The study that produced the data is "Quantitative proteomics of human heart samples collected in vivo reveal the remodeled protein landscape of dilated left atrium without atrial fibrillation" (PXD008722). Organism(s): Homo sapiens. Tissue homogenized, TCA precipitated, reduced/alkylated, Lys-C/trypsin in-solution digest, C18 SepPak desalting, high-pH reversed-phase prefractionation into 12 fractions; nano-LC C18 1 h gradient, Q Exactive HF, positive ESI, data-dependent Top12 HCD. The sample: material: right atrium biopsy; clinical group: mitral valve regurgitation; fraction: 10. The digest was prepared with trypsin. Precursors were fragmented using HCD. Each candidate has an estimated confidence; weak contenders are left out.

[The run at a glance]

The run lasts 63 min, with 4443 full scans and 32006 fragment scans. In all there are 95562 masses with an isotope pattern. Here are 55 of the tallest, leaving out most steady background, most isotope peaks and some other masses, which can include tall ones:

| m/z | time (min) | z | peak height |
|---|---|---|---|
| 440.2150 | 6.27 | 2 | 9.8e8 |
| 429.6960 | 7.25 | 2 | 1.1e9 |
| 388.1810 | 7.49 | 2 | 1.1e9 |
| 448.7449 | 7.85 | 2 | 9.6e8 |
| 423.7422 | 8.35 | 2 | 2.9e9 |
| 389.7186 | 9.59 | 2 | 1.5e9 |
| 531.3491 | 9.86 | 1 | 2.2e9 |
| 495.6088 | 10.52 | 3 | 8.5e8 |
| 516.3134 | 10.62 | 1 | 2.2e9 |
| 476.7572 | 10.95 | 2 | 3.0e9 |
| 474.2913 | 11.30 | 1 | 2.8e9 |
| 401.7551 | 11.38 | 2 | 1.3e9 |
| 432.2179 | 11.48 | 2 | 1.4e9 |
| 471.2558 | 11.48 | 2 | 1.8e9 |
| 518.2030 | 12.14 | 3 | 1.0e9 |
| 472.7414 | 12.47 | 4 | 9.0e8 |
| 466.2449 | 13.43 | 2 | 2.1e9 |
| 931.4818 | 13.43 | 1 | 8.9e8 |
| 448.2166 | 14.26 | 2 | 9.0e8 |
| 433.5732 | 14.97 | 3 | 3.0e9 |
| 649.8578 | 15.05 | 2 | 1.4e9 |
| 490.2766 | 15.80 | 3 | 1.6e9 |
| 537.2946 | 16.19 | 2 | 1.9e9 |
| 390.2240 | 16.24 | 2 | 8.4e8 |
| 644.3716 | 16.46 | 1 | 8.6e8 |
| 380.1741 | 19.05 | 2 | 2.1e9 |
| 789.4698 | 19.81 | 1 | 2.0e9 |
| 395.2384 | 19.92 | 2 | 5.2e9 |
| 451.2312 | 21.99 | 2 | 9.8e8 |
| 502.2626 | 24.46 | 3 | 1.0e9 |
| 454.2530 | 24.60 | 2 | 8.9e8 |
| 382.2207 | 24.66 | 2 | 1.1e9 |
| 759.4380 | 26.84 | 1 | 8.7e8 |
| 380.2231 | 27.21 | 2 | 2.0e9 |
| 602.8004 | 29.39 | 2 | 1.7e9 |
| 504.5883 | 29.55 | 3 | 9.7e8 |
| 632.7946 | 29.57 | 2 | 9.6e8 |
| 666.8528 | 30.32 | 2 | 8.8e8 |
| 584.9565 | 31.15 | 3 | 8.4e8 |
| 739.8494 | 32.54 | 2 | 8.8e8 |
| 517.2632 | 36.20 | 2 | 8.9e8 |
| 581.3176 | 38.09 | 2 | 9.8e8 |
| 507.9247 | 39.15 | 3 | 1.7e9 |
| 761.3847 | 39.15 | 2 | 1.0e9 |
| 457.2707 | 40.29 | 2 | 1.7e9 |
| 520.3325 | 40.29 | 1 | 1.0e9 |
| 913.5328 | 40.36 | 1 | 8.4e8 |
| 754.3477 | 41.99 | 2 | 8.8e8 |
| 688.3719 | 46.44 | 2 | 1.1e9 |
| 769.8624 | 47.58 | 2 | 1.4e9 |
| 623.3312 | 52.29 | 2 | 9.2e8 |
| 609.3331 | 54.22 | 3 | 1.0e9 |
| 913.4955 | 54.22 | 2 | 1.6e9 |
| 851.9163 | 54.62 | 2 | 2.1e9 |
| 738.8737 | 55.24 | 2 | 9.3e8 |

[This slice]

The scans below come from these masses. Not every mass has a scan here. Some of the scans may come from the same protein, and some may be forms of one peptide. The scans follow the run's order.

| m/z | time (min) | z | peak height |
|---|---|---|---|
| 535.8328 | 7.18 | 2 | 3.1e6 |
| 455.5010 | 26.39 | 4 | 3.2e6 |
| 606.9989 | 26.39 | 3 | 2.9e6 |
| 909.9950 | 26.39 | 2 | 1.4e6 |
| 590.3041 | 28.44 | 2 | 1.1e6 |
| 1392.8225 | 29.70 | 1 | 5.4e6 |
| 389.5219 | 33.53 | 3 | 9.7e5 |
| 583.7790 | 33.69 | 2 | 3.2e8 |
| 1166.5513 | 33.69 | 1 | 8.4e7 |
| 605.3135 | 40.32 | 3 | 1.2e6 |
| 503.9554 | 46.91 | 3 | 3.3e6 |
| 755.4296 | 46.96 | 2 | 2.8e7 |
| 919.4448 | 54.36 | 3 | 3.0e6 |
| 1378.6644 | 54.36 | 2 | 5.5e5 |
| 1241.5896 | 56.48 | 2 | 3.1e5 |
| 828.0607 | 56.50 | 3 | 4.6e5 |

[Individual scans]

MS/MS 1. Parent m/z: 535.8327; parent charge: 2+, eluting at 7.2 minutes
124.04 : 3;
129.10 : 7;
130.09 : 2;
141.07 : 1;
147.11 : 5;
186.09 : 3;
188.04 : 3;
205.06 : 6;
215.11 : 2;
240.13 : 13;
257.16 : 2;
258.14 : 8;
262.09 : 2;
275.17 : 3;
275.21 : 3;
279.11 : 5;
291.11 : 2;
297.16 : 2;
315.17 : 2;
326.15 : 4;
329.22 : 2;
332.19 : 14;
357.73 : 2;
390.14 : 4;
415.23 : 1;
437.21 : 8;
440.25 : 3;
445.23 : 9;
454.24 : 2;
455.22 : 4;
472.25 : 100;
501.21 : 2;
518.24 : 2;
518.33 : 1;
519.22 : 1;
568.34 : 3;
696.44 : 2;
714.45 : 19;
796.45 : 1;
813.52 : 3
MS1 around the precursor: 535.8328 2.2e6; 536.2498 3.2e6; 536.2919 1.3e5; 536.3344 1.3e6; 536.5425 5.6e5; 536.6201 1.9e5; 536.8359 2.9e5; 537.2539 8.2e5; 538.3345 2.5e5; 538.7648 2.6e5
Likeliest peptide: ASVVPVKDKK
Confidence: high, 99%
Not ruled out: none close
Source protein: Isoform 2 of ATP synthase F(0) complex subunit f, mitochondrial (ATP5MF, P56134-2)
Marked peaks: 129.10: y1-H2O, 130.09: y1-NH3, 141.07: b2-H2O, 147.11: y1, 240.13: b3-H2O, 258.14: b3, 275.21: y2, 357.73: y6^2+, 440.25: int. PVKD, 518.33: y4, 568.34: int. PVKDK, 696.44: y6-H2O, 714.45: y6, 796.45: b8, 813.52: y7

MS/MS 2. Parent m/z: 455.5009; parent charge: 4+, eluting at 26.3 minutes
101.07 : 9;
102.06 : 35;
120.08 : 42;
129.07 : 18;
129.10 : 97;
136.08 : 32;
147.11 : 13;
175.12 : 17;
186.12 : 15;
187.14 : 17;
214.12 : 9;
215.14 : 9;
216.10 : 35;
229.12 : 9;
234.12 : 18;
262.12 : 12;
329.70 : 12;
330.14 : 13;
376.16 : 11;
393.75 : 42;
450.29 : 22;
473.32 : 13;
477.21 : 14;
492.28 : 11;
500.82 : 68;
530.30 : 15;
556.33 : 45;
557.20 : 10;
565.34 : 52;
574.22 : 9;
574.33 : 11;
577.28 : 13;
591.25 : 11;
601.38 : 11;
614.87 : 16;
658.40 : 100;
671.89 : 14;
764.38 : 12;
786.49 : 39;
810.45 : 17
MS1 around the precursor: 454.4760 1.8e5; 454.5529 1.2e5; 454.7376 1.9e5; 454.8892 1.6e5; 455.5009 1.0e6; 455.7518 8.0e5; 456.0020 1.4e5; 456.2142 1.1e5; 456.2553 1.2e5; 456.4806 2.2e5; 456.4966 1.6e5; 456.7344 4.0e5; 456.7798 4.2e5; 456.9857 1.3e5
Likeliest peptide: TNNFNVETLKGQAVRK
Confidence: high, 99%
Not ruled out: none close
Source protein: Glycogen [starch] synthase, muscle (GYS1, P13807) (or a close relative)
Marked peaks: 101.07: Imm-Q, 102.06: Imm-E, 120.08: Imm-F, 129.10: y1-H2O, 147.11: y1, 186.12: int. KG, 187.14: int. TL-CO, 214.12: int. NV, 215.14: int. TL, 216.10: b2, 229.12: int. VE, 234.12: int. NF-CO, 262.12: int. NF, 329.70: y6^2+, 330.14: b3, 376.16: int. NNF, 393.75: y7^2+, 450.29: y8^2+, 473.32: y4, 477.21: b4, 500.82: y9^2+, 556.33: y10-H2O^2+, 565.34: y10^2+, 574.22: b5-NH3, 591.25: b5, 601.38: y5, 614.87: y11^2+, 658.40: y6, 671.89: y12^2+, 786.49: y7

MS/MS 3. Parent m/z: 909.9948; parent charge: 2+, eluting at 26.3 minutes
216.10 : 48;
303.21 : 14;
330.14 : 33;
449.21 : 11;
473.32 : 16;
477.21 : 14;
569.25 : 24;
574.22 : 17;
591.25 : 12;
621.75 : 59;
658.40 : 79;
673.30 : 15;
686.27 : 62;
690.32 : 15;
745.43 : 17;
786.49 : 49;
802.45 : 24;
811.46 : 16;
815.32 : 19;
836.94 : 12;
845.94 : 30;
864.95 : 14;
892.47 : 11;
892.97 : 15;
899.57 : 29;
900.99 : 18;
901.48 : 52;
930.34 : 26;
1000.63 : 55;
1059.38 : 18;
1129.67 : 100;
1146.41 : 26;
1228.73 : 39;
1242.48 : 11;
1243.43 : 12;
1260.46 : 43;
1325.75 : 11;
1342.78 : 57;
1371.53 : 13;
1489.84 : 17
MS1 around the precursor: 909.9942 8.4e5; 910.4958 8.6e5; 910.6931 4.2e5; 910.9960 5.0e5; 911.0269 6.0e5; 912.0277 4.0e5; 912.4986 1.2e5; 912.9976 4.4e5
The same neutral mass as scan 2, at another charge and at about the same time. Recurring here: scan 2's b2, b3, b4, b5, y4, y6 and y7.
Likeliest peptide: TNNFNVETLKGQAVRK
Confidence: high, 99%
Not ruled out: none close
Source protein: Glycogen [starch] synthase, muscle (GYS1, P13807) (or a close relative)
Marked peaks: 216.10: b2, 303.21: y2, 330.14: b3, 449.21: a4, 473.32: y4, 477.21: b4, 574.22: b5-NH3, 591.25: b5, 658.40: y6, 673.30: b6-NH3, 690.32: b6, 745.43: y13^2+, 786.49: y7, 802.45: y14^2+, 836.94: b15^2+, 899.57: y8, 900.99: prec-H2O^2+, 901.48: prec-NH3^2+, 1000.63: y9, 1129.67: y10, 1228.73: y11, 1325.75: y12-NH3, 1342.78: y12, 1489.84: y13

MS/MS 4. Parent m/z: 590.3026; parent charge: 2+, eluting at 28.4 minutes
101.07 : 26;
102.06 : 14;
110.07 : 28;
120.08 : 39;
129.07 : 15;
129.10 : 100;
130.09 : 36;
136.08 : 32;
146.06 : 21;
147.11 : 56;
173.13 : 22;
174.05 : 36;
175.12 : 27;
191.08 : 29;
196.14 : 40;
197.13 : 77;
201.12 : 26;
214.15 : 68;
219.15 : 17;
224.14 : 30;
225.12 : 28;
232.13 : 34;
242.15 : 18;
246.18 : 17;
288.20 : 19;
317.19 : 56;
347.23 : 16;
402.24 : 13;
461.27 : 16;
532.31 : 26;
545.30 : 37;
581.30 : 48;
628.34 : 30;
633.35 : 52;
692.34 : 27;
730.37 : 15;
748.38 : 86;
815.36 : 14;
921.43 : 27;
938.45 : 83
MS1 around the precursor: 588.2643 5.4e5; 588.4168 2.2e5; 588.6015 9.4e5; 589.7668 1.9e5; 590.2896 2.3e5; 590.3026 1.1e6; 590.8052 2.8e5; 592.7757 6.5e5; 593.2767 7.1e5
Likeliest peptide: QLW(kyn)DTANTVK
Confidence: fairly high, 90%
Not ruled out: none close
Source protein: Glycogen [starch] synthase, muscle (GYS1, P13807)
Marked peaks: 101.07: a1, 129.10: y1-H2O, 130.09: y1-NH3, 147.11: y1, 173.13: int. TV-CO, 201.12: int. TV, 214.15: a2, 224.14: b2-H2O, 225.12: b2-NH3, 242.15: b2, 246.18: y2, 317.19: y6^2+, 347.23: y3, 461.27: y4, 532.31: y5, 581.30: prec-H2O^2+, 633.35: y6, 730.37: y7-H2O, 748.38: y7, 815.36: b7-H2O, 921.43: y8-NH3, 938.45: y8

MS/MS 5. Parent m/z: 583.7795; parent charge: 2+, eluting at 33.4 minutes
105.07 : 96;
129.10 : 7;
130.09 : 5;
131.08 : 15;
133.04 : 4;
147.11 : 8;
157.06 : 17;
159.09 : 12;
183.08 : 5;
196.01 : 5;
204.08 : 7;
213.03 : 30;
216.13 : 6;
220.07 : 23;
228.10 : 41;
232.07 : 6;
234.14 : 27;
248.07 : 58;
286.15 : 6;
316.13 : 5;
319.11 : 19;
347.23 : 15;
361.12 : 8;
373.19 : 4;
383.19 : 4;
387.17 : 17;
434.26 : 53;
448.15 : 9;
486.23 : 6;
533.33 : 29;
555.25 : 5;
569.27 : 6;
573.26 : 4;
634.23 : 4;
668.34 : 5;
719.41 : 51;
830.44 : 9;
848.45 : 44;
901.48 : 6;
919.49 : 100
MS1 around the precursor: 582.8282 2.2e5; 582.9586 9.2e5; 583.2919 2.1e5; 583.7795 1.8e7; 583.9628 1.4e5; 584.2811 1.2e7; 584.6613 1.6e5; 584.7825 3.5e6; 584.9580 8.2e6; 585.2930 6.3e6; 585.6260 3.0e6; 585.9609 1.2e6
Likeliest peptide: SC(cam)AEWVSLSK
Confidence: high, 99%
Not ruled out: none close
Source protein: ATP synthase peripheral stalk subunit d, mitochondrial (ATP5PD, O75947)
Marked peaks: 129.10: y1-H2O, 130.09: y1-NH3, 133.04: Imm-C(cam), 147.11: y1, 159.09: Imm-W, 204.08: int. C(cam)A-CO, 216.13: y2-H2O, 220.07: a2, 232.07: int. C(cam)A, 234.14: y2, 248.07: b2, 286.15: int. WV, 316.13: int. EW, 319.11: b3, 347.23: y3, 361.12: int. C(cam)AE, 373.19: int. WVS, 387.17: int. AEW, 434.26: y4, 448.15: b4, 486.23: int. AEWV, 533.33: y5, 634.23: b5, 719.41: y6, 830.44: y7-H2O, 848.45: y7, 901.48: y8-H2O, 919.49: y8

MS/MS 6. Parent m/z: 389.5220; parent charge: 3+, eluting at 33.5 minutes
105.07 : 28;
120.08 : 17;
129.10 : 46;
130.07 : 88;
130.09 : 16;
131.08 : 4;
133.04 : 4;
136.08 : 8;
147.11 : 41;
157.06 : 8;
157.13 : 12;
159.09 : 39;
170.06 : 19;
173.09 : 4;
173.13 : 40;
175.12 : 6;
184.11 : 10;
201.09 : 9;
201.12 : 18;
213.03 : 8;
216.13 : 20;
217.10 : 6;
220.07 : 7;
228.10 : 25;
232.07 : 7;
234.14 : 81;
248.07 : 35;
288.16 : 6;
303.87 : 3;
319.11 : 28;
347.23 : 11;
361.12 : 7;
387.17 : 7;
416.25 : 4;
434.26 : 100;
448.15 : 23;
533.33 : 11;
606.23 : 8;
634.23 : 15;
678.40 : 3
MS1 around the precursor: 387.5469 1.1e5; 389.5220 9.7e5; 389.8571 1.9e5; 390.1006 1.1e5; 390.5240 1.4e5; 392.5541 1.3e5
Same neutral mass as scan 5, at another charge and at about the same time. Shared peaks include scan 5's b3, b4, b5, y1, y2, y3, y4 and y5.
Likeliest peptide: SC(cam)AEWVSLSK
Confidence: high, 99%
Not ruled out: none close
Source protein: ATP synthase peripheral stalk subunit d, mitochondrial (ATP5PD, O75947)
Marked peaks: 129.10: y1-H2O, 130.09: y1-NH3, 133.04: Imm-C(cam), 147.11: y1, 159.09: Imm-W, 173.09: int. AE-CO, 173.13: int. SL-CO, 201.09: int. AE, 201.12: int. SL, 216.13: y2-H2O, 220.07: a2, 232.07: int. C(cam)A, 234.14: y2, 248.07: b2, 288.16: int. SLS, 319.11: b3, 347.23: y3, 361.12: int. C(cam)AE, 387.17: int. AEW, 416.25: y4-H2O, 434.26: y4, 448.15: b4, 533.33: y5, 606.23: a5, 634.23: b5

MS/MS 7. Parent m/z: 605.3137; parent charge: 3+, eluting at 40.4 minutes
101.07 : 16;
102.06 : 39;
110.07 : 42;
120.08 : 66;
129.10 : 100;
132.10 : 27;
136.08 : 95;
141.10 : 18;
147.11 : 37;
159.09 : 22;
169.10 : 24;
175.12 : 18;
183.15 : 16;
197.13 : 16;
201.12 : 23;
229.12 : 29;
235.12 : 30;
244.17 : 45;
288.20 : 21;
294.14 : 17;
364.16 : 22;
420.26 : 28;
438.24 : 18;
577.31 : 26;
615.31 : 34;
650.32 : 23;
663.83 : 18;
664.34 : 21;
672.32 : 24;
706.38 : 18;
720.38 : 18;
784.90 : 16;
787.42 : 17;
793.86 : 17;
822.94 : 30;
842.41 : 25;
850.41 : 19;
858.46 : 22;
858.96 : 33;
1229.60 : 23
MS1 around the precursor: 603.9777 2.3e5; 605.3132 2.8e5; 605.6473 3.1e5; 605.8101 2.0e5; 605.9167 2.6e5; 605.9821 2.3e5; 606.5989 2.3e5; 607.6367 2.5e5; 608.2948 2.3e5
Likeliest peptide: KKYPYWPHQ(deam)PIENL
Confidence: medium, 80%
Not ruled out: something unlisted (very low, 20%)
Source protein: ATP synthase peripheral stalk subunit d, mitochondrial (ATP5PD, O75947), if the peptide is right
Marked peaks: 102.06: Imm-E, 110.07: Imm-H, 129.10: b2^2+, 132.10: y1, 136.08: Imm-Y, 159.09: Imm-W, 229.12: y2-NH3, 364.16: int. PHQ(deam), 420.26: b3, 615.31: b9^2+, 663.83: b10^2+, 664.34: b10^2+ isotope, 720.38: b11^2+, 784.90: b12^2+, 1229.60: b9

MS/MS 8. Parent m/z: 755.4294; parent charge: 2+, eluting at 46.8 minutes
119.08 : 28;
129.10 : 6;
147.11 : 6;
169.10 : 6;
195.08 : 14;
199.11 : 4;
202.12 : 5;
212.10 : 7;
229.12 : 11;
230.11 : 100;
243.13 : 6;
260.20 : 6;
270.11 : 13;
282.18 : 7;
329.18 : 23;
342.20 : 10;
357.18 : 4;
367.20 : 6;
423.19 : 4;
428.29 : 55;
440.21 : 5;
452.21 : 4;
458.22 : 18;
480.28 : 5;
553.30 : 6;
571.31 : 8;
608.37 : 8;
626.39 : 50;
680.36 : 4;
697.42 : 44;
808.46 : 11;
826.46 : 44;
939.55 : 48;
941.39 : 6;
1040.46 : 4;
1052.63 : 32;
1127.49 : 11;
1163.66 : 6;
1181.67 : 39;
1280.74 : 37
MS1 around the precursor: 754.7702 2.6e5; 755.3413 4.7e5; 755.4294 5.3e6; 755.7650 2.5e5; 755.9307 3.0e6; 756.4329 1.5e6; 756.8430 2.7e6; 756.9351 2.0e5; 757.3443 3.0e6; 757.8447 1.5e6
Likeliest peptide: TQVELLEAPTPALK
Confidence: high, 99%
Not ruled out: none close
Source protein: Glycogen [starch] synthase, muscle (GYS1, P13807)
Marked peaks: 129.10: y1-H2O, 147.11: y1, 169.10: int. AP, 199.11: int. PT, 202.12: a2, 212.10: b2-H2O, 229.12: int. VE, 230.11: b2, 243.13: int. EL, 260.20: y2, 282.18: int. PAL, 329.18: b3, 342.20: int. VEL, 357.18: int. QVE, 367.20: int. APTP, 428.29: y4, 440.21: b4-H2O, 458.22: b4, 480.28: int. PTPAL, 553.30: b5-H2O, 571.31: b5, 608.37: y6-H2O, 626.39: y6, 697.42: y7, 808.46: y8-H2O, 826.46: y8, 939.55: y9, 1052.63: y10, 1163.66: y11-H2O, 1181.67: y11, 1280.74: y12

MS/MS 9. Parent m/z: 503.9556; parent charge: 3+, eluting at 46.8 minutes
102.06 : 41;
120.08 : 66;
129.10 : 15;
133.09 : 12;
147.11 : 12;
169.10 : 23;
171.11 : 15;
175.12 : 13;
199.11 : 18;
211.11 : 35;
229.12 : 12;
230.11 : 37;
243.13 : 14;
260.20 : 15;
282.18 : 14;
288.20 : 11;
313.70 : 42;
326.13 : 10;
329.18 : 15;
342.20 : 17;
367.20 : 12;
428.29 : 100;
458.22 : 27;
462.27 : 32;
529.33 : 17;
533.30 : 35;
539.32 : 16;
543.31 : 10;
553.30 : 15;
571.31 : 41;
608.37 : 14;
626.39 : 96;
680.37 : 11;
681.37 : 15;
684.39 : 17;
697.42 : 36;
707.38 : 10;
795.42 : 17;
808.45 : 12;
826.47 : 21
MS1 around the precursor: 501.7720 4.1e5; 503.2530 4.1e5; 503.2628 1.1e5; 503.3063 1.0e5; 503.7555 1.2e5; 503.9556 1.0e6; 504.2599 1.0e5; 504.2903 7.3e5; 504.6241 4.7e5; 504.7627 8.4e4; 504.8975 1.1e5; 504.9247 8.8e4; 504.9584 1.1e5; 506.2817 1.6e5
Same neutral mass as scan 8, in a different charge state and at about the same time. The peaks in common include that scan's b4, b5, y1, y2, y4, y6, y7 and y8.
Likeliest peptide: TQVELLEAPTPALK
Confidence: high, 99%
Not ruled out: none close
Source protein: Glycogen [starch] synthase, muscle (GYS1, P13807)
Marked peaks: 102.06: Imm-E, 129.10: y1-H2O, 147.11: y1, 169.10: int. AP, 171.11: int. PT-CO, 199.11: int. PT, 211.11: int. VE-H2O, 229.12: int. VE, 230.11: b2, 243.13: int. EL, 260.20: y2, 282.18: int. PAL, 313.70: y6^2+, 329.18: b3, 342.20: int. VEL, 367.20: int. APTP, 428.29: y4, 458.22: b4, 529.33: y5, 543.31: a5, 553.30: b5-H2O, 571.31: b5, 608.37: y6-H2O, 626.39: y6, 684.39: b6, 697.42: y7, 795.42: b7-H2O, 808.45: y8-H2O, 826.47: y8

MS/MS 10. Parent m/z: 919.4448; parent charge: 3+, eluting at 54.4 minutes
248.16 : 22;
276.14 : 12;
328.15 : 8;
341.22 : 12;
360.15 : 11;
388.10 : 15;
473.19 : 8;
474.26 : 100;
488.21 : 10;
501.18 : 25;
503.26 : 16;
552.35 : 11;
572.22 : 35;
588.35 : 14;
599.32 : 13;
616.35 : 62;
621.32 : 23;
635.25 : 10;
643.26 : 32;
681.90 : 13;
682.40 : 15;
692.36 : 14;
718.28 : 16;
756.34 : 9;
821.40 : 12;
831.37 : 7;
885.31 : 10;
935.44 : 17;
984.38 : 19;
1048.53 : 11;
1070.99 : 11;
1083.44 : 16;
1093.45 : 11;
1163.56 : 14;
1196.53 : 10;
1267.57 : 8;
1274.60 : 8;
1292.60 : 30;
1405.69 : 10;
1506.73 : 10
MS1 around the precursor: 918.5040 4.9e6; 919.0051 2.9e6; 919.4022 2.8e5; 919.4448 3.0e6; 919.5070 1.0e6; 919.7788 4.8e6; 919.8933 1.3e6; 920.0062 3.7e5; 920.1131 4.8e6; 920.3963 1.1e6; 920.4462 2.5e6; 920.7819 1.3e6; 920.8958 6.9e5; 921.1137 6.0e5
Likeliest peptide: M(ox)KNLIPFDQM(ox)TIEDLNEAFPETK
Confidence: high, 99%
Not ruled out: none close
Source protein: ATP synthase peripheral stalk subunit d, mitochondrial (ATP5PD, O75947)
Marked peaks: 248.16: y2, 276.14: b2, 328.15: int. PET, 341.22: int. NLI, 360.15: int. PFD, 474.26: y4, 488.21: int. PFDQ, 503.26: b4, 552.35: b5-CH4SO, 588.35: a5, 599.32: b5-NH3, 616.35: b5, 621.32: y5, 635.25: int. PFDQM(ox), 692.36: y6, 821.40: y7, 935.44: y8, 1048.53: y9, 1070.99: y18^2+, 1163.56: y10, 1274.60: y11-H2O, 1292.60: y11, 1405.69: y12, 1506.73: y13

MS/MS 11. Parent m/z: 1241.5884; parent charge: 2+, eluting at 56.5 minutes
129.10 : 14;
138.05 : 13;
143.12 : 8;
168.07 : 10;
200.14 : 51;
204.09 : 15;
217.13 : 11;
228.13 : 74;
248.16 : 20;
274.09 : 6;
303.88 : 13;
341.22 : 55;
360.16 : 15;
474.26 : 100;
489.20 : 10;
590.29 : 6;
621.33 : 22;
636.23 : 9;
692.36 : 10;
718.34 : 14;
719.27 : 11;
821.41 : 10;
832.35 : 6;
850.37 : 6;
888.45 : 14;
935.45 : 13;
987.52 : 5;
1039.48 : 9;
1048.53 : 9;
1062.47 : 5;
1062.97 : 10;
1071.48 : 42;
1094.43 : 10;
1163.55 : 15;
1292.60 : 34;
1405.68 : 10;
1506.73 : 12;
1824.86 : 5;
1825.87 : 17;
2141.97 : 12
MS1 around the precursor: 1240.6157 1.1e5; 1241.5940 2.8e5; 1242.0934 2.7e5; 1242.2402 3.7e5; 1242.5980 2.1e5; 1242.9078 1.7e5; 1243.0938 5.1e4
Against scan 10, this peptide measures about 274.15 Da lighter. Shared peaks include that scan's y6, y7, y8, y9, y10, y11, y12 and y13.
Likeliest peptide: NLIPFDQ(deam)M(ox)TIEDLNEAFPETK
Confidence: fairly high, 90%
Not ruled out: none close
Source protein: ATP synthase peripheral stalk subunit d, mitochondrial (ATP5PD, O75947)
Marked peaks: 129.10: y1-H2O, 200.14: a2, 228.13: b2, 248.16: y2, 341.22: b3, 360.16: int. PFD, 474.26: y4, 489.20: int. PFDQ(deam), 621.33: y5, 636.23: int. PFDQ(deam)M(ox), 692.36: y6, 821.41: y7, 935.45: y8, 1039.48: y18-CH4SO^2+, 1048.53: y9, 1062.47: y18-H2O^2+, 1062.97: y18-NH3^2+, 1071.48: y18^2+, 1163.55: y10, 1292.60: y11, 1405.68: y12, 1506.73: y13, 2141.97: y18

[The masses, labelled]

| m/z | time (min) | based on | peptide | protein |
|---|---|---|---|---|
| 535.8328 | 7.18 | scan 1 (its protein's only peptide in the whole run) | ASVVPVKDKK | ATP5MF (rests on one peptide) |
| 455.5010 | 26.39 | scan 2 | TNNFNVETLKGQAVRK | GYS1 (or a close relative) |
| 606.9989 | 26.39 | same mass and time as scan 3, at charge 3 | TNNFNVETLKGQAVRK | GYS1 (or a close relative) |
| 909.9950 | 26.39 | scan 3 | TNNFNVETLKGQAVRK | GYS1 (or a close relative) |
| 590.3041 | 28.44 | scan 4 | QLW(kyn)DTANTVK | GYS1 |
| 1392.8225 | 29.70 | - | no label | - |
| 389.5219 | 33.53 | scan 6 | SC(cam)AEWVSLSK | ATP5PD |
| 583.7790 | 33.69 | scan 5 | SC(cam)AEWVSLSK | ATP5PD |
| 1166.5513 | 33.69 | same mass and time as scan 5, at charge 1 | SC(cam)AEWVSLSK | ATP5PD |
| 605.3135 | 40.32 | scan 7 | KKYPYWPHQ(deam)PIENL (uncertain) | ATP5PD, if the peptide is right |
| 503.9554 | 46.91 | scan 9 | TQVELLEAPTPALK | GYS1 |
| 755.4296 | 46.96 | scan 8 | TQVELLEAPTPALK | GYS1 |
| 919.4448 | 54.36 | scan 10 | M(ox)KNLIPFDQM(ox)TIEDLNEAFPETK | ATP5PD |
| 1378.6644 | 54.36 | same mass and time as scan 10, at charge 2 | M(ox)KNLIPFDQM(ox)TIEDLNEAFPETK | ATP5PD |
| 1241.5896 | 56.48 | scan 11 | NLIPFDQ(deam)M(ox)TIEDLNEAFPETK | ATP5PD |
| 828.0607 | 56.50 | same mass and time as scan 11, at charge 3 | NLIPFDQ(deam)M(ox)TIEDLNEAFPETK | ATP5PD |

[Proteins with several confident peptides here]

- Scans 2, 3, 4, 8 and 9: 3 peptides of Glycogen [starch] synthase, muscle (GYS1, P13807). These scans cover residues 75-88 and 372-397 of its 737 residues. 1 of the peptides could also come from a close relative.
- Scans 5, 6, 10 and 11: 3 peptides of ATP synthase peripheral stalk subunit d, mitochondrial (ATP5PD, O75947). These scans cover residues 100-109 and 122-144 of its 161 residues. Scan 7 may belong here too.